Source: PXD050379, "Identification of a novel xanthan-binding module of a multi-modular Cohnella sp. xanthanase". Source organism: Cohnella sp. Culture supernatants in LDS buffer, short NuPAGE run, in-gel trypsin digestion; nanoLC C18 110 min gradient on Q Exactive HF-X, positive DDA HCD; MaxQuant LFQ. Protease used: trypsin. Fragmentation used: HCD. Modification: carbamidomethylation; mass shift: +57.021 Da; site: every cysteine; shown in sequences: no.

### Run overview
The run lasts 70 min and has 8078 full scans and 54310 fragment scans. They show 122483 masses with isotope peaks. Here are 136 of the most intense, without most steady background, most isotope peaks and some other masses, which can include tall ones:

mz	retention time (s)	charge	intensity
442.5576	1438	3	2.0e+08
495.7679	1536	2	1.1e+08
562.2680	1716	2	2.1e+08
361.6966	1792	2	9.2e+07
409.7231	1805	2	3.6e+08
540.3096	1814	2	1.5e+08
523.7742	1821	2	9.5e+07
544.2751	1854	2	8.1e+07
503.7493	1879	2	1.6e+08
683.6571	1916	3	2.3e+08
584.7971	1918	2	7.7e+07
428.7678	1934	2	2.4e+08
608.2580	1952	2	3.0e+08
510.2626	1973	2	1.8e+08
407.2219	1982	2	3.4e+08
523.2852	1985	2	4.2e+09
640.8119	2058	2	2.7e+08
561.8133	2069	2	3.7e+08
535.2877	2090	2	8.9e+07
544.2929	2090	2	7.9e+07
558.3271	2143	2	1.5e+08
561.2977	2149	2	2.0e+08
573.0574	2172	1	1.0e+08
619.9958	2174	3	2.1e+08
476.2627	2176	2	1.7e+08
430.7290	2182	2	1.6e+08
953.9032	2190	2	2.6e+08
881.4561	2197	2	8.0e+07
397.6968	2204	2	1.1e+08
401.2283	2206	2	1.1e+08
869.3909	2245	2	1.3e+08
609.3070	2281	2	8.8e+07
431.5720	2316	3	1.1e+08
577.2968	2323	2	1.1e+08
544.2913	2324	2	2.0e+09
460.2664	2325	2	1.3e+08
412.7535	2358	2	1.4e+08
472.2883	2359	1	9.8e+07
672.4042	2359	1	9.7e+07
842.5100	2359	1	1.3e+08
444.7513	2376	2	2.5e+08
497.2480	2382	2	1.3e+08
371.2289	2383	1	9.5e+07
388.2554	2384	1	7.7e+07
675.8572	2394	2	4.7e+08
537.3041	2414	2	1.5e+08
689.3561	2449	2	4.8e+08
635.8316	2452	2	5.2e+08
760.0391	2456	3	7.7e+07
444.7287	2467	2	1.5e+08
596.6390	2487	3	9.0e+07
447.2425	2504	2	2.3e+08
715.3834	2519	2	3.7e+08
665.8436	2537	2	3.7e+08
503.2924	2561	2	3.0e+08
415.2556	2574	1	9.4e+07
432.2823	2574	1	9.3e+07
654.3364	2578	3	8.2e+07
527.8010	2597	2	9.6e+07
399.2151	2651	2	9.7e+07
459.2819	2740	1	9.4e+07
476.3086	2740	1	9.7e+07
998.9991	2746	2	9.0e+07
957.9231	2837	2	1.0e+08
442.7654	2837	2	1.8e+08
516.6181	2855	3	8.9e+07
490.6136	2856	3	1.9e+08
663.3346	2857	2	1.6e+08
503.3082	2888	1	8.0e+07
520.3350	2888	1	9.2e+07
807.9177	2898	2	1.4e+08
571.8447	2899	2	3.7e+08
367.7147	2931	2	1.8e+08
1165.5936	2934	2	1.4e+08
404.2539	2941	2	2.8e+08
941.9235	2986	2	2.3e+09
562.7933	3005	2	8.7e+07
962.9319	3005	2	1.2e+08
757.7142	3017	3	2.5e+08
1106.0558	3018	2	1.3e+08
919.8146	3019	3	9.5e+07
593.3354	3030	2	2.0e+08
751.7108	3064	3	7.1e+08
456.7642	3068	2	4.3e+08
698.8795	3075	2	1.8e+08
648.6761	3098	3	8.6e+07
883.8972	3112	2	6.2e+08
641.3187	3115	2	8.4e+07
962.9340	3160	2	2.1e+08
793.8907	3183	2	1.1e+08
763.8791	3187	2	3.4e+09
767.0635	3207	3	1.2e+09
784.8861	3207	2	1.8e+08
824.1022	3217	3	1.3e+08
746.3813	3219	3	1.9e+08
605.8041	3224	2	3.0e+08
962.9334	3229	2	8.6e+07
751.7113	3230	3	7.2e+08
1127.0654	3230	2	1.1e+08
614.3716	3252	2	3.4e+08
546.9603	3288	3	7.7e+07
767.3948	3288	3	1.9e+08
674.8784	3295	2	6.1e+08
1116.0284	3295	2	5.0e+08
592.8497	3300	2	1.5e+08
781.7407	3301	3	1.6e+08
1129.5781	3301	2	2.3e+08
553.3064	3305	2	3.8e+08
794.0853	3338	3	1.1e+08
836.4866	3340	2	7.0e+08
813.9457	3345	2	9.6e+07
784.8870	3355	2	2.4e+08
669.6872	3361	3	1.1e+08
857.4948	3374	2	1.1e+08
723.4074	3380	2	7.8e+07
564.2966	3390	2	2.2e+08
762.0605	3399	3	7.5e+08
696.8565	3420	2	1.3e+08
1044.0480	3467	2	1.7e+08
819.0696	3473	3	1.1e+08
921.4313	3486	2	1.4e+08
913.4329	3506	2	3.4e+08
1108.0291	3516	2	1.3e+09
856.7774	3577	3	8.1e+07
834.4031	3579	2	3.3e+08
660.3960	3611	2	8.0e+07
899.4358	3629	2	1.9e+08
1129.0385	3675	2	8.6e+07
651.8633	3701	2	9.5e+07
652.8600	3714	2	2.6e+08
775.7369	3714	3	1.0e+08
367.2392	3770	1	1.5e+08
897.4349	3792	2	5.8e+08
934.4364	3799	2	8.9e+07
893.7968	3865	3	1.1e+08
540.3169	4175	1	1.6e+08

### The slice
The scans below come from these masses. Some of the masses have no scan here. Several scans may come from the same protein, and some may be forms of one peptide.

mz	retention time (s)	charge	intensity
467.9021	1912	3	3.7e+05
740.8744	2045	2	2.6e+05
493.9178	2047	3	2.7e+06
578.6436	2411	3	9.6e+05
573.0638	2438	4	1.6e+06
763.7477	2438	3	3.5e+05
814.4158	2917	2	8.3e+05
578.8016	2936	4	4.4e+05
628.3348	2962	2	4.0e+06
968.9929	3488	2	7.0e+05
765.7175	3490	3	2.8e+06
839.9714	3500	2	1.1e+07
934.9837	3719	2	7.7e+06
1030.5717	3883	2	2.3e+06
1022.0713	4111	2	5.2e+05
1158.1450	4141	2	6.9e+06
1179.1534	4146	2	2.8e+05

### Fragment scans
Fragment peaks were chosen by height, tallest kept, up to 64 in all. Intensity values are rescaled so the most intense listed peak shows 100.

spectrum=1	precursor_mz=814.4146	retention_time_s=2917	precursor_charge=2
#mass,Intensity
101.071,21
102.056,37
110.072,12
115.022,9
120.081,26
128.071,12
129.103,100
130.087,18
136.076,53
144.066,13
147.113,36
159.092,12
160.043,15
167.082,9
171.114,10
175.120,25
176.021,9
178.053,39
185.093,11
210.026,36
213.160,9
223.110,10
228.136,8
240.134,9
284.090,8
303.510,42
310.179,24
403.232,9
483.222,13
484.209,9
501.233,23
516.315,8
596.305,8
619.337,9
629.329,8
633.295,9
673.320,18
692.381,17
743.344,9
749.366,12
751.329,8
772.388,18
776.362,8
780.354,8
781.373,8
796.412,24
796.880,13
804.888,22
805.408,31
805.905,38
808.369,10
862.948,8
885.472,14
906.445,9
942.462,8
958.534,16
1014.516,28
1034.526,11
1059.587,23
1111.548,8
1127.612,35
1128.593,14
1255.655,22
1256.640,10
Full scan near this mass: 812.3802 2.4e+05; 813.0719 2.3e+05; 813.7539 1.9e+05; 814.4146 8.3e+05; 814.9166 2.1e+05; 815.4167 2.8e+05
First choice: DEKQIELVEAYYK
Certainty: 0.99
Ion assignments: 101.071 [immonium Q]; 102.056 [immonium E]; 129.103 [y1-18]; 130.087 [y1-17]; 136.076 [immonium Y]; 147.113 [y1]; 310.179 [y2]; 483.222 [b4-18]; 484.209 [b4-17]; 501.233 [b4]; 596.305 [b5-18]; 673.320 [y5]; 692.381 [y11^2]; 772.388 [y6]; 805.408 [prec-18^2]; 805.905 [prec-17^2]; 885.472 [y7]; 1014.516 [y8]; 1127.612 [y9]; 1255.655 [y10]

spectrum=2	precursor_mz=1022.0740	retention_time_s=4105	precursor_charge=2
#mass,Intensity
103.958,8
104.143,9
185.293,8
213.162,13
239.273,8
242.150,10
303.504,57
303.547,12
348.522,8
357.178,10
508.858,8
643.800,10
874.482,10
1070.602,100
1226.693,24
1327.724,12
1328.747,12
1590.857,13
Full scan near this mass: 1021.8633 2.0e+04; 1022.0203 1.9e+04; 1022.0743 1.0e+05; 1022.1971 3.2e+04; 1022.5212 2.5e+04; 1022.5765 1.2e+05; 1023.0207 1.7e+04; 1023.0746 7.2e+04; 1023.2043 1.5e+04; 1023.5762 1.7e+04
First choice: IVLQDFTGVPVVVDLAAMR
Certainty: 0.90
Ion assignments: 213.162 [b2]; 242.150 [int. LQ]; 357.178 [int. LQD]; 874.482 [b8]; 1070.602 [b10]; 1226.693 [y12]; 1327.724 [y13]

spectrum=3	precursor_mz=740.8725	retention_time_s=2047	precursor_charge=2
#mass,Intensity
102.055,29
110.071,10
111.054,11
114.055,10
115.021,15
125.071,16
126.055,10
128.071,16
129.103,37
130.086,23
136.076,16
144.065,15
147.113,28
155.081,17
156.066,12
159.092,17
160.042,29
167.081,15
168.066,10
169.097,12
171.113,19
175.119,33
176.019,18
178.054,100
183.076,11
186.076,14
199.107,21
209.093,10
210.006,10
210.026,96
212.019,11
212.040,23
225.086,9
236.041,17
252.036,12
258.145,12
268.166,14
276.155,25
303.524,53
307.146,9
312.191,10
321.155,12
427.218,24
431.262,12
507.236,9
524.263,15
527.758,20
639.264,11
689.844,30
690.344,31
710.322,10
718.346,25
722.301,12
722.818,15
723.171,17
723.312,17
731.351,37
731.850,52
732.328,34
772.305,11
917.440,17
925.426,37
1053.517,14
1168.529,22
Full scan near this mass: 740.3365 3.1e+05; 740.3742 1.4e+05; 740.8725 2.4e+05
First choice: TPIDKGGYGLSDEK as its M+1 isotope
Certainty: 0.99
Ion assignments: 102.055 [immonium E]; 129.103 [y1-18]; 130.086 [y1-17]; 136.076 [immonium Y]; 147.113 [y1]; 171.113 [a2]; 199.107 [b2]; 258.145 [y2-18]; 276.155 [y2]; 312.191 [b3]; 427.218 [b4]; 689.844 [y13^2]; 690.344 [y13^2 M+1]; 731.850 [prec-17^2]; 925.426 [y9]; 1053.517 [y10]

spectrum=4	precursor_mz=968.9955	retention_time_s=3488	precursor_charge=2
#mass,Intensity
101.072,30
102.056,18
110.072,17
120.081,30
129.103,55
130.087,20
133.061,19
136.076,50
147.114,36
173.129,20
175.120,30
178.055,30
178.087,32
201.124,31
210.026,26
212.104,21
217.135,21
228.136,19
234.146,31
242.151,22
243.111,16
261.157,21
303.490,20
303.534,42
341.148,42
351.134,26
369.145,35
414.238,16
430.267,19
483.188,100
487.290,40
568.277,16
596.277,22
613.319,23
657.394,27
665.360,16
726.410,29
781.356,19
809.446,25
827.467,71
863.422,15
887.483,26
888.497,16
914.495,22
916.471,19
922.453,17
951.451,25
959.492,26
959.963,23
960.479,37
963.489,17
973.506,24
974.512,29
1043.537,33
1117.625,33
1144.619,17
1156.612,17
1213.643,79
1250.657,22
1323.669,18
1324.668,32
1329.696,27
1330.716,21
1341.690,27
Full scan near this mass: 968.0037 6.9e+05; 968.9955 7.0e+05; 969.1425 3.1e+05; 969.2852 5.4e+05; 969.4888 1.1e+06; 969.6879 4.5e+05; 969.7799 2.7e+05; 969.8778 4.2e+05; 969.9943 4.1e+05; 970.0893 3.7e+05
First choice: [Acetyl]-YYNLQGLEEQGLGPVSK
Certainty: 0.85
Ion assignments: 101.072 [immonium Q]; 102.056 [immonium E]; 129.103 [y1-18]; 130.087 [y1-17]; 136.076 [immonium Y]; 147.114 [y1]; 178.087 [a1]; 228.136 [int. NL]; 234.146 [y2]; 242.151 [int. LQ]; 341.148 [a2]; 351.134 [b2-18]; 369.145 [b2]; 430.267 [y4]; 483.188 [b3]; 487.290 [y5]; 568.277 [a4]; 596.277 [b4]; 657.394 [y7]; 781.356 [b6]; 914.495 [y9]; 960.479 [prec-17^2]; 1043.537 [y10]; 1156.612 [y11]; 1213.643 [y12]; 1324.668 [y13-17]; 1341.690 [y13]

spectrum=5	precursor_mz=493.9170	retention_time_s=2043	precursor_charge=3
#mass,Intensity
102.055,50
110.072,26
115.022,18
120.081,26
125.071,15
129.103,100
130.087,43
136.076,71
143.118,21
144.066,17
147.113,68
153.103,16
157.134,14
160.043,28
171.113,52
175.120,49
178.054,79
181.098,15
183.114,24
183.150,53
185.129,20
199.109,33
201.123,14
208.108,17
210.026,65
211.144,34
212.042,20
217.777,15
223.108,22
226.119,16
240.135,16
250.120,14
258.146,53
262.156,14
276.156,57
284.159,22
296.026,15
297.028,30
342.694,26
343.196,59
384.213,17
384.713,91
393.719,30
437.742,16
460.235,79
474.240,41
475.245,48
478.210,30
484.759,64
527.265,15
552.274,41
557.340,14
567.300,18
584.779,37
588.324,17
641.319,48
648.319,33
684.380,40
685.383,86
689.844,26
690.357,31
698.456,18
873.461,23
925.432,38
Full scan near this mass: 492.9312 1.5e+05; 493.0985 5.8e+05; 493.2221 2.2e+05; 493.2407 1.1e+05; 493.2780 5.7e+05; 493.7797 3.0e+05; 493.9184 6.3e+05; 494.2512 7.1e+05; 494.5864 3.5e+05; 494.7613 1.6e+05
First choice: TPIDKGGYGLSDEK
Certainty: 0.99
Ion assignments: 102.055 [immonium E]; 129.103 [y1-18]; 130.087 [y1-17]; 136.076 [immonium Y]; 147.113 [y1]; 171.113 [a2]; 181.098 [b2-18]; 199.109 [b2]; 258.146 [y2-18]; 276.156 [y2]; 460.235 [y13^3]; 478.210 [y4]; 527.265 [y10^2]; 584.779 [y11^2]; 641.319 [y12^2]; 648.319 [y6]; 689.844 [y13^2]; 925.432 [y9]

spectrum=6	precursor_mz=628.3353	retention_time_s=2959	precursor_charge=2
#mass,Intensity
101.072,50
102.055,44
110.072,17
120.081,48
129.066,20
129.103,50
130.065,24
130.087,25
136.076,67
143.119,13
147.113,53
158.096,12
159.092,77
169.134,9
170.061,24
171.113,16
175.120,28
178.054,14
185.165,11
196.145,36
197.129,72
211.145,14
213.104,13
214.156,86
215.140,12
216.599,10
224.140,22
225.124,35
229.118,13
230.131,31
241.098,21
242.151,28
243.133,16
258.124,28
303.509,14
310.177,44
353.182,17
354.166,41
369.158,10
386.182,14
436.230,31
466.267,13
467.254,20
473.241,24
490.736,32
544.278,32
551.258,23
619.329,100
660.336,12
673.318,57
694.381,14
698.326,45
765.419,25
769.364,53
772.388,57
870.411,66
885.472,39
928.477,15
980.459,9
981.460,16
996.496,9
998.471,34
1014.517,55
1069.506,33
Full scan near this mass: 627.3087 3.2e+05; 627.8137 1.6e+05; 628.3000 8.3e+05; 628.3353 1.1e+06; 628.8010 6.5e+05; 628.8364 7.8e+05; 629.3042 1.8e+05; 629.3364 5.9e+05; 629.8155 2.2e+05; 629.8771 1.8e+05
Compared with scan 1, this peptide measures about 372.16 Da lighter. Recurring here: scan 1's y1, y2, y5, y6, y7 and y8.
First choice: QIELVEAYYK
Certainty: 0.99
Ion assignments: 101.072 [a1]; 102.055 [immonium E]; 129.103 [y1-18]; 130.087 [y1-17]; 136.076 [immonium Y]; 147.113 [y1]; 214.156 [a2]; 215.140 [int. IE-28]; 224.140 [b2-18]; 225.124 [b2-17]; 229.118 [int. VE]; 242.151 [b2]; 243.133 [int. IE]; 310.177 [y2]; 353.182 [b3-18]; 354.166 [b3-17]; 466.267 [b4-18]; 467.254 [b4-17]; 473.241 [y3]; 544.278 [y4]; 619.329 [prec-18^2]; 673.318 [y5]; 694.381 [b6-18]; 765.419 [b7-18]; 772.388 [y6]; 885.472 [y7]; 928.477 [b8-18]; 1014.517 [y8]
Probably mixed in: WAQTAFDNFR [z=2] - 175.120 [y1]; 258.124 [b2]; 386.182 [b3]; 436.230 [y3]; 551.258 [y4]; 698.326 [y5]; 769.364 [y6]; 870.411 [y7]; 998.471 [y8]; 1069.506 [y9]

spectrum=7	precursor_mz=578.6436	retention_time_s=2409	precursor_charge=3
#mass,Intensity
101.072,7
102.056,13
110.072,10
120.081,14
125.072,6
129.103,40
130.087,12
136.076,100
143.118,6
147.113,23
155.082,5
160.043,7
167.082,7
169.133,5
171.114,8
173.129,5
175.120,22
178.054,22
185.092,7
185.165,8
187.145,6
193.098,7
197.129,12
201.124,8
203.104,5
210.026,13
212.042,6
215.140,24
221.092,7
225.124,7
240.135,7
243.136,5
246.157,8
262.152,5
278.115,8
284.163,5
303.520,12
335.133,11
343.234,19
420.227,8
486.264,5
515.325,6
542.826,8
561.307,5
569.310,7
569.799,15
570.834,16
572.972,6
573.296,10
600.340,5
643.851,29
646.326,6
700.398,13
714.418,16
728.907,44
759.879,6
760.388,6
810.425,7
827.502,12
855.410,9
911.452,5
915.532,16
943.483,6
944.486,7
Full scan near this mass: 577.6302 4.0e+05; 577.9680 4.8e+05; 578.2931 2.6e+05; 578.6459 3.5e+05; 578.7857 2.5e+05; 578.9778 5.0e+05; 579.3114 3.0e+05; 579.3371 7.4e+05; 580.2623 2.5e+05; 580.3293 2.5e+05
First choice: GGYGLSDEKIAQTAPVK
Certainty: 0.99
Ion assignments: 101.072 [immonium Q]; 102.056 [immonium E]; 129.103 [y1-18]; 130.087 [y1-17]; 136.076 [immonium Y]; 143.118 [int. GL-28]; 147.113 [y1]; 169.133 [int. PV-28]; 171.114 [int. GL]; 173.129 [int. LS-28]; 193.098 [int. GY-28]; 197.129 [int. PV]; 201.124 [int. LS]; 221.092 [int. GY]; 278.115 [b3]; 335.133 [b4]; 343.234 [y3]; 515.325 [y5]; 542.826 [y10^2]; 572.972 [prec-17^3]; 600.340 [y11^2]; 643.851 [y12^2]; 700.398 [y13^2]; 714.418 [y7]; 728.907 [y14^2]; 810.425 [y15^2]; 827.502 [y8]

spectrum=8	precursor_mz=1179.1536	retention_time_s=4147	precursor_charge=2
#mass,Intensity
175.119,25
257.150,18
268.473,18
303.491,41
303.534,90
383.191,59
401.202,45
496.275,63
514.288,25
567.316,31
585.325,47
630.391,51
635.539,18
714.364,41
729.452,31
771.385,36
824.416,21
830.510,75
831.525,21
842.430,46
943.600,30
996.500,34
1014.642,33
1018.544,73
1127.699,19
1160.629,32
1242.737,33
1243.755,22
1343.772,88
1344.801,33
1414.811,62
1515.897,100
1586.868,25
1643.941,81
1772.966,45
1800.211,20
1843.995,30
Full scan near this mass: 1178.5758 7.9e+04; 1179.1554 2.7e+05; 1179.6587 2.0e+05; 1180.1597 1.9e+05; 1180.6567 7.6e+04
First choice: [Acetyl]-LTGSLAEGATATDLALTVTQILR
Certainty: 0.90
Ion assignments: 175.119 [y1]; 257.150 [b2]; 383.191 [b4-18]; 401.202 [b4]; 496.275 [b5-18]; 514.288 [b5]; 567.316 [b6-18]; 585.325 [b6]; 630.391 [y5]; 714.364 [b7]; 729.452 [y6]; 771.385 [b8]; 824.416 [b9-18]; 830.510 [y7]; 842.430 [b9]; 943.600 [y8]; 996.500 [b11-18]; 1014.642 [y9]; 1127.699 [y10]; 1242.737 [y11]; 1343.772 [y12]; 1414.811 [y13]; 1515.897 [y14]; 1643.941 [y16]; 1772.966 [y17]; 1843.995 [y18]

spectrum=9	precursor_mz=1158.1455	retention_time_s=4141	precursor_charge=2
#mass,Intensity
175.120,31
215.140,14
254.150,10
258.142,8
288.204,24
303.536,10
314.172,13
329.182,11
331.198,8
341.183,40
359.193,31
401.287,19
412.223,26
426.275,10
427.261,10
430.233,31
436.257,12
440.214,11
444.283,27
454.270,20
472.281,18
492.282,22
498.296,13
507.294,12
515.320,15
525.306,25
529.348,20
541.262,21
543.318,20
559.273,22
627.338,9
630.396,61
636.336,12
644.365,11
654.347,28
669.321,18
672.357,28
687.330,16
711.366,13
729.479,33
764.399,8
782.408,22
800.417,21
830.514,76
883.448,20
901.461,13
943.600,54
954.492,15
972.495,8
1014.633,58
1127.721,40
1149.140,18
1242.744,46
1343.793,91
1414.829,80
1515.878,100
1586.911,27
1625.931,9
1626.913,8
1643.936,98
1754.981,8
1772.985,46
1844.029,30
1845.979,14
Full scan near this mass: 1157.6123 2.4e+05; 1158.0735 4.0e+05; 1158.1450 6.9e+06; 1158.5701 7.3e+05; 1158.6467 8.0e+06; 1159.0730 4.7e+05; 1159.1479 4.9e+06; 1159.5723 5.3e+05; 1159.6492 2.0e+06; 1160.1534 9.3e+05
Relative to scan 8, this peptide measures about 42.02 Da lighter. The peaks in common include scan 8's y10, y11, y12, y13, y14, y16, y17 and y18. Shifted by that mass: that scan's b2 to 215.140, b4 to 359.193, b5 to 472.281, b6 to 543.318, b7 to 672.357.
First choice: LTGSLAEGATATDLALTVTQILR
Certainty: 0.99
Ion assignments: 175.120 [y1]; 215.140 [b2]; 254.150 [b3-18]; 288.204 [y2]; 314.172 [int. LAE]; 329.182 [int. VTQ]; 331.198 [a4]; 341.183 [b4-18]; 359.193 [b4]; 401.287 [y3]; 430.233 [int. TVTQ]; 444.283 [a5]; 454.270 [b5-18]; 472.281 [b5]; 515.320 [a6]; 525.306 [b6-18]; 529.348 [y4]; 543.318 [b6]; 630.396 [y5]; 644.365 [a7]; 654.347 [b7-18]; 672.357 [b7]; 711.366 [b8-18]; 782.408 [b9-18]; 800.417 [b9]; 830.514 [y7]; 883.448 [b10-18]; 901.461 [b10]; 943.600 [y8]; 954.492 [b11-18]; 972.495 [b11]; 1014.633 [y9]; 1127.721 [y10]; 1149.140 [prec-18^2]; 1242.744 [y11]; 1343.793 [y12]; 1414.829 [y13]; 1515.878 [y14]; 1586.911 [y15]; 1625.931 [y16-18]; 1626.913 [y16-17]; 1643.936 [y16]; 1754.981 [y17-18]; 1772.985 [y17]; 1844.029 [y18]

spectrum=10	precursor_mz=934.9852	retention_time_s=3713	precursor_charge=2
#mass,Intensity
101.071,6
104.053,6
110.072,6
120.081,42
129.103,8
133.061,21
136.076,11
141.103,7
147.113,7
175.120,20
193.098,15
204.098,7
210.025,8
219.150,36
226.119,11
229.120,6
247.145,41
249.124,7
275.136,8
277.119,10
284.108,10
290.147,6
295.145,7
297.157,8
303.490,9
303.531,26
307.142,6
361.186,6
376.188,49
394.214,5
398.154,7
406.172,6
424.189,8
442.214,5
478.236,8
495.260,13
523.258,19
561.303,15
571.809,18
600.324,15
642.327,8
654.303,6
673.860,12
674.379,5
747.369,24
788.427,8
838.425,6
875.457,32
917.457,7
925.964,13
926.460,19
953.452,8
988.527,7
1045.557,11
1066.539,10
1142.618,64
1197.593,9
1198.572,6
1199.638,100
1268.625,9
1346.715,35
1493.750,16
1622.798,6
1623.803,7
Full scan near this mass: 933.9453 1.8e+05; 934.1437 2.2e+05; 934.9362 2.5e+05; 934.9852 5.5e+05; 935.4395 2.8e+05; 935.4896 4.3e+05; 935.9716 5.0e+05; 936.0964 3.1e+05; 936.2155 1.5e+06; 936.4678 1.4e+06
First choice: FVEFFGPGLSNISLADR
Certainty: 0.99
Ion assignments: 120.081 [immonium F]; 175.120 [y1]; 219.150 [a2]; 229.120 [int. VE]; 247.145 [b2]; 249.124 [int. EF-28]; 277.119 [int. EF]; 290.147 [y2]; 295.145 [int. FF]; 361.186 [y3]; 376.188 [b3]; 424.189 [int. EFF]; 495.260 [a4]; 523.258 [b4]; 561.303 [y5]; 571.809 [y11^2]; 600.324 [y12^2]; 673.860 [y13^2]; 674.379 [y6]; 788.427 [y7]; 875.457 [y8]; 925.964 [prec-18^2]; 926.460 [prec-17^2]; 988.527 [y9]; 1045.557 [y10]; 1142.618 [y11]; 1199.638 [y12]; 1346.715 [y13]; 1493.750 [y14]; 1622.798 [y15]; 1623.803 [y15 M+1]

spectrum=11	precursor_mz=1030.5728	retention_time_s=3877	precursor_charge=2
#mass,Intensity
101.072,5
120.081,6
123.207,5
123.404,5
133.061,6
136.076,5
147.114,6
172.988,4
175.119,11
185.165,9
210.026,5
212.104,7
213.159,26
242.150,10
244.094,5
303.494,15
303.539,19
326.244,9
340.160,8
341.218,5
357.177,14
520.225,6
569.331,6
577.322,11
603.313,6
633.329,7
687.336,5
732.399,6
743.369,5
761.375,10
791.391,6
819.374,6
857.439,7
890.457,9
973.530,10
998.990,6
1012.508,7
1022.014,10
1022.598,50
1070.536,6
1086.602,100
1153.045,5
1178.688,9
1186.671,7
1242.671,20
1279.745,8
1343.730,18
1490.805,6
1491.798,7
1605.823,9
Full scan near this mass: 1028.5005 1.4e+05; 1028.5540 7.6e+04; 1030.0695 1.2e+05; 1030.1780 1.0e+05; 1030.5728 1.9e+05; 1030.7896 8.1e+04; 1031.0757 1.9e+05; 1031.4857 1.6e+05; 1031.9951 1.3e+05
First choice: IVLQDFTGVPVVVDLAAM[Oxidation]R as its M+1 isotope
Certainty: 0.98
Ion assignments: 101.072 [immonium Q]; 120.081 [immonium F]; 175.119 [y1]; 185.165 [a2]; 213.159 [b2]; 242.150 [int. LQ]; 244.094 [int. QD]; 326.244 [b3]; 341.218 [int. VLQ]; 357.177 [int. LQD]; 569.331 [b5]; 577.322 [y5]; 857.439 [b8-17]; 973.530 [b9]; 1022.598 [y10-64]; 1086.602 [y10]; 1178.688 [y12-64]; 1242.671 [y12]; 1279.745 [y13-64]; 1343.730 [y13]; 1490.805 [y14]; 1491.798 [y14 M+1]; 1605.823 [y15]

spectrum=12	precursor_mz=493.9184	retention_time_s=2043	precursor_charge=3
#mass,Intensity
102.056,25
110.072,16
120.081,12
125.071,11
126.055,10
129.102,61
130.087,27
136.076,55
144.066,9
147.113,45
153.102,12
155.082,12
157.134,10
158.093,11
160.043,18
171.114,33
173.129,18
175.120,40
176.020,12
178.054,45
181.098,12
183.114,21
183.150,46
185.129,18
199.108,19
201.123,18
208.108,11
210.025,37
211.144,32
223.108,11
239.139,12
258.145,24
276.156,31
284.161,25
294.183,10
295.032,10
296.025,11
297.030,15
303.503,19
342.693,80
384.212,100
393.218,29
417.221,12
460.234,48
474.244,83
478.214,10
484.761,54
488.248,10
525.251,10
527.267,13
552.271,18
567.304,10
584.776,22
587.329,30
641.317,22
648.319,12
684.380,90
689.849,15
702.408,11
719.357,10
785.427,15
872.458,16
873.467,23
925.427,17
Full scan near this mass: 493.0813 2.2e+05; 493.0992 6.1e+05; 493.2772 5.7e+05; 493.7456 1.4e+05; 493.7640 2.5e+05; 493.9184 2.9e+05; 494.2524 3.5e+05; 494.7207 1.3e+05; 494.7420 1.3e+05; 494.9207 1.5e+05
Same precursor as scan 5 and at about the same time. The peaks in common include that scan's y4, y6, y9, y10^2, y11^2, y12^2, y13^2 and y13^3.
First choice: TPIDKGGYGLSDEK
Certainty: 0.99
Ion assignments: 102.056 [immonium E]; 129.102 [y1-18]; 130.087 [y1-17]; 136.076 [immonium Y]; 147.113 [y1]; 171.114 [a2]; 181.098 [b2-18]; 199.108 [b2]; 258.145 [y2-18]; 276.156 [y2]; 294.183 [b3-18]; 460.234 [y13^3]; 478.214 [y4]; 527.267 [y10^2]; 584.776 [y11^2]; 641.317 [y12^2]; 648.319 [y6]; 689.849 [y13^2]; 925.427 [y9]

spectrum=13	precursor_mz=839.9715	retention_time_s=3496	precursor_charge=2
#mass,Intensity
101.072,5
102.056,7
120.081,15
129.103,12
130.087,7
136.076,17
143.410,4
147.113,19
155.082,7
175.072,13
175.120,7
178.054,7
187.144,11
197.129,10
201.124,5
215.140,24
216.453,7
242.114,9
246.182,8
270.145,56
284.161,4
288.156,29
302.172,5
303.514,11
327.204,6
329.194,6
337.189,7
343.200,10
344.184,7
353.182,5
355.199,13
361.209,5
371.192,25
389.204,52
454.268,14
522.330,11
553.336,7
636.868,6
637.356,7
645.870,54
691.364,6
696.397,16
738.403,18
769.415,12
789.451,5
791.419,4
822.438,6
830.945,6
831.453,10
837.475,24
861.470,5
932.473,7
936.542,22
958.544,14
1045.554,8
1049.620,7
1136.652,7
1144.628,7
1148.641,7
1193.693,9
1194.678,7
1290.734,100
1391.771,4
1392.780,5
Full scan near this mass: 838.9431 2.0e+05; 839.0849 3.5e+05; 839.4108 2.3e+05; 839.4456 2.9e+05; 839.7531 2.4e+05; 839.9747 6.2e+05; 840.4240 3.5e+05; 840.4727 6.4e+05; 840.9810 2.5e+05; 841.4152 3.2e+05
First choice: SSLTPGSLVVTDYLVK
Certainty: 0.99
Ion assignments: 129.103 [y1-18]; 130.087 [y1-17]; 136.076 [immonium Y]; 147.113 [y1]; 155.082 [int. PG]; 175.072 [b2]; 187.144 [int. LT-28]; 197.129 [int. LT-18]; 201.124 [int. SL]; 215.140 [int. LT]; 242.114 [int. PGS]; 246.182 [y2]; 270.145 [b3-18]; 284.161 [int. SLT-18]; 288.156 [b3]; 302.172 [int. SLT]; 355.199 [int. PGSL]; 361.209 [a4]; 371.192 [b4-18]; 389.204 [b4]; 454.268 [int. PGSLV]; 522.330 [y4]; 553.336 [int. PGSLVV]; 636.868 [y12-18^2]; 637.356 [y5]; 645.870 [y12^2]; 696.397 [y13^2]; 738.403 [y6]; 831.453 [prec-17^2]; 837.475 [y7]; 936.542 [y8]; 1049.620 [y9]; 1136.652 [y10]; 1290.734 [y12]; 1391.771 [y13]; 1392.780 [y13 M+1]

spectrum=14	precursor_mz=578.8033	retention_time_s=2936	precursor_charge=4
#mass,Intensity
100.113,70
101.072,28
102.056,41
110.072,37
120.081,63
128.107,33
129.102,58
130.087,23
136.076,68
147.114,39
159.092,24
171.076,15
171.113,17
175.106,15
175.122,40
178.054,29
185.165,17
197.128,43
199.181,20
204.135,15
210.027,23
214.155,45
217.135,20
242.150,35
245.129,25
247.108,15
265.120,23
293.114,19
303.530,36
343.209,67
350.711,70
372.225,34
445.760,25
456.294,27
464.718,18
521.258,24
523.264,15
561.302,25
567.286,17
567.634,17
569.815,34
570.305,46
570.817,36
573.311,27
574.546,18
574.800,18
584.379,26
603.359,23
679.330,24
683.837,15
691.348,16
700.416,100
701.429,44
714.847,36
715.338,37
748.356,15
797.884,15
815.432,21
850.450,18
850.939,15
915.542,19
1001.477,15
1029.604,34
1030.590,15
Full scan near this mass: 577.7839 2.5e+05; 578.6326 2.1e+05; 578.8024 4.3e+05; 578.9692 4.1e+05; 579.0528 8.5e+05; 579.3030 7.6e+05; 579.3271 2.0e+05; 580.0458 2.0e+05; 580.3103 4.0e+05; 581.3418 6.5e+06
First choice: QIANWAN[Deamidated]GREDKEVPFIPAR
Certainty: 0.70
Ion assignments: 101.072 [a1]; 102.056 [immonium E]; 120.081 [immonium F]; 159.092 [immonium W]; 175.122 [y1]; 214.155 [a2]; 242.150 [b2]; 343.209 [y3]; 350.711 [y6^2]; 456.294 [y4]; 574.546 [prec-17^4]; 574.800 [prec-17^4 M+1]; 603.359 [y5]; 700.416 [y6]; 748.356 [b13-18^2]; 797.884 [b14-18^2]; 850.450 [y15^2]

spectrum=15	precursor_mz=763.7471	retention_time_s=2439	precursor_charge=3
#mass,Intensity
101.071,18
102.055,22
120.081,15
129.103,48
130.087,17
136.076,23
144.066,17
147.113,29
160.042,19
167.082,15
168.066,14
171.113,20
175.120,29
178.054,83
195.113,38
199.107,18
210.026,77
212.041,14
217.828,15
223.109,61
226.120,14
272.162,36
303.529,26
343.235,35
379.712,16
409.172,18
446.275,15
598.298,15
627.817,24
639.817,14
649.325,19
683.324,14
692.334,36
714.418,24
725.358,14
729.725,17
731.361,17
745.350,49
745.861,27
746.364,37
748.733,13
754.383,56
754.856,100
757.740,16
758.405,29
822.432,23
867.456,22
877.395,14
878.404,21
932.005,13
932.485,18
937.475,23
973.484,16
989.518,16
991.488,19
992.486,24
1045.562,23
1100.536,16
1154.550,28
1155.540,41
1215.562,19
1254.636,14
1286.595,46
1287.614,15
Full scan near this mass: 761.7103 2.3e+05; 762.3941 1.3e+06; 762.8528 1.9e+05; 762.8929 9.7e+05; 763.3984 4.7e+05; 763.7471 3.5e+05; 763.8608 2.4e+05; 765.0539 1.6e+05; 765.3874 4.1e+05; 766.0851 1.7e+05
First choice: TPIDKGGYGLSDEKIAQTAPVK as its M+1 isotope
Certainty: 0.80
Ion assignments: 101.071 [immonium Q]; 102.055 [immonium E]; 129.103 [y1-18]; 130.087 [y1-17]; 136.076 [immonium Y]; 147.113 [y1]; 171.113 [a2]; 199.107 [b2]; 343.235 [y3]; 714.418 [y7]; 729.725 [y21^3]; 731.361 [b14^2]; 757.740 [prec-17^3]; 867.456 [y17^2]; 973.484 [b19^2]; 1045.562 [y20^2]

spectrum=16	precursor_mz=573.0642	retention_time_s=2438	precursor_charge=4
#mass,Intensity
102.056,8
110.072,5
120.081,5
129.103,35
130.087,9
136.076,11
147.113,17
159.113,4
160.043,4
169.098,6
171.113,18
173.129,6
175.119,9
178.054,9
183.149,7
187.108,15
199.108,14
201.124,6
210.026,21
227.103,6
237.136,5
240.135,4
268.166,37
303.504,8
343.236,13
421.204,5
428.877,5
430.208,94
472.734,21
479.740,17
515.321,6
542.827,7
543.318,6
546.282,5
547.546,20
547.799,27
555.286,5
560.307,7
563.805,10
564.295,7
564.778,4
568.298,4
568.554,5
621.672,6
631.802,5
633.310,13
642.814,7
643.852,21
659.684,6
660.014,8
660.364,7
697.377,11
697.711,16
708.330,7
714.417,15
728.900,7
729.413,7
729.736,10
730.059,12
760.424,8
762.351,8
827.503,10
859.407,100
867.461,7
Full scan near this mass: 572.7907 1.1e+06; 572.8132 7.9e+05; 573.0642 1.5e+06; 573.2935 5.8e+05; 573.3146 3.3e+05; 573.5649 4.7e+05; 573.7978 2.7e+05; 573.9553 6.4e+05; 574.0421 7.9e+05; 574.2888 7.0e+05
First choice: TPIDKGGYGLSDEKIAQTAPVK as its M+1 isotope
Certainty: 0.99
Ion assignments: 102.056 [immonium E]; 129.103 [y1-18]; 130.087 [y1-17]; 136.076 [immonium Y]; 147.113 [y1]; 171.113 [a2]; 199.108 [b2]; 268.166 [int. APV]; 343.236 [y3]; 515.321 [y5]; 542.827 [y10^2]; 547.546 [y21^4]; 547.799 [y21^4 M+1]; 568.554 [prec-17^4]; 643.852 [y12^2]; 659.684 [y19^3]; 660.014 [y19^3 M+1]; 697.377 [y20^3]; 697.711 [y20^3 M+1]; 714.417 [y7]; 728.900 [y14^2]; 729.736 [y21^3]; 827.503 [y8]; 867.461 [y17^2]

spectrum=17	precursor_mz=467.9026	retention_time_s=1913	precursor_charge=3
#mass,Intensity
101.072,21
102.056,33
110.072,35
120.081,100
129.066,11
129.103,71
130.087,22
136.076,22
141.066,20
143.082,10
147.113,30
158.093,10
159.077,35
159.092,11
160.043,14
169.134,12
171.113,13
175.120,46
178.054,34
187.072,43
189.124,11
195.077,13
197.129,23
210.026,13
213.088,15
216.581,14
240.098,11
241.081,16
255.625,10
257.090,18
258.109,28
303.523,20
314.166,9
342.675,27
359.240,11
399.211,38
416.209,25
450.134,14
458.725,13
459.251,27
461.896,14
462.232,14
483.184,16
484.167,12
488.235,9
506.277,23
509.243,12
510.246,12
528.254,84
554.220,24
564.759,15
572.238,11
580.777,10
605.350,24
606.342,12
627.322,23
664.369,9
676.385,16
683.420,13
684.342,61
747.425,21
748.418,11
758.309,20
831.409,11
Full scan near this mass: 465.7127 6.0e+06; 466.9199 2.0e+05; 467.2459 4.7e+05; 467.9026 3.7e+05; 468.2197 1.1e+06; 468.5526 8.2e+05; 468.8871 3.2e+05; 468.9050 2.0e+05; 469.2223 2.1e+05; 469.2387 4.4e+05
First choice: QIANWANGREDK
Certainty: 0.90
Ion assignments: 101.072 [a1]; 102.056 [immonium E]; 129.103 [y1-18]; 130.087 [y1-17]; 147.113 [y1]; 159.092 [immonium W]; 461.896 [prec-18^3]; 462.232 [prec-17^3]; 488.235 [y8^2]; 580.777 [y10^2]; 684.342 [b6]

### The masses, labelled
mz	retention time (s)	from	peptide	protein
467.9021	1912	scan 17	QIANWANGREDK	acnA
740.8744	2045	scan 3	TPIDKGGYGLSDEK as its M+1 isotope	acnA
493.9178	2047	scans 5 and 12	TPIDKGGYGLSDEK	acnA
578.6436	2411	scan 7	GGYGLSDEKIAQTAPVK	acnA
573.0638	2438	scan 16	TPIDKGGYGLSDEKIAQTAPVK as its M+1 isotope	acnA
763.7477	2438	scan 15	TPIDKGGYGLSDEKIAQTAPVK as its M+1 isotope (uncertain)	acnA, if the peptide is right
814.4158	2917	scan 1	DEKQIELVEAYYK	acnA
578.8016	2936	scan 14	QIANWAN[Deamidated]GREDKEVPFIPAR (uncertain)	acnA, if the peptide is right
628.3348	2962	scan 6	QIELVEAYYK	acnA
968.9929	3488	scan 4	[Acetyl]-YYNLQGLEEQGLGPVSK	acnA
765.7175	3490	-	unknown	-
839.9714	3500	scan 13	SSLTPGSLVVTDYLVK	acnA
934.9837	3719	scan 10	FVEFFGPGLSNISLADR	acnA
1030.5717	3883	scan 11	IVLQDFTGVPVVVDLAAM[Oxidation]R as its M+1 isotope	acnA
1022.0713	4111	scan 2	IVLQDFTGVPVVVDLAAMR	acnA
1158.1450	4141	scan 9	LTGSLAEGATATDLALTVTQILR	acnA
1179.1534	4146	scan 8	[Acetyl]-LTGSLAEGATATDLALTVTQILR	acnA

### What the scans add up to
- Scans 1, 2, 3, 4, 5, 6, 7, 8, 9, 10, 11, 12, 13, 16 and 17: 11 peptides of Aconitate hydratase (acnA, A0ABT6TQS6, Cohnella hashimotonis). These scans cover residues 23-39, 67-78, 87-105, 255-277, 285-301, 334-346, 401-422 and 476-491 of its 904 residues. Scans 14 and 15 may belong here too.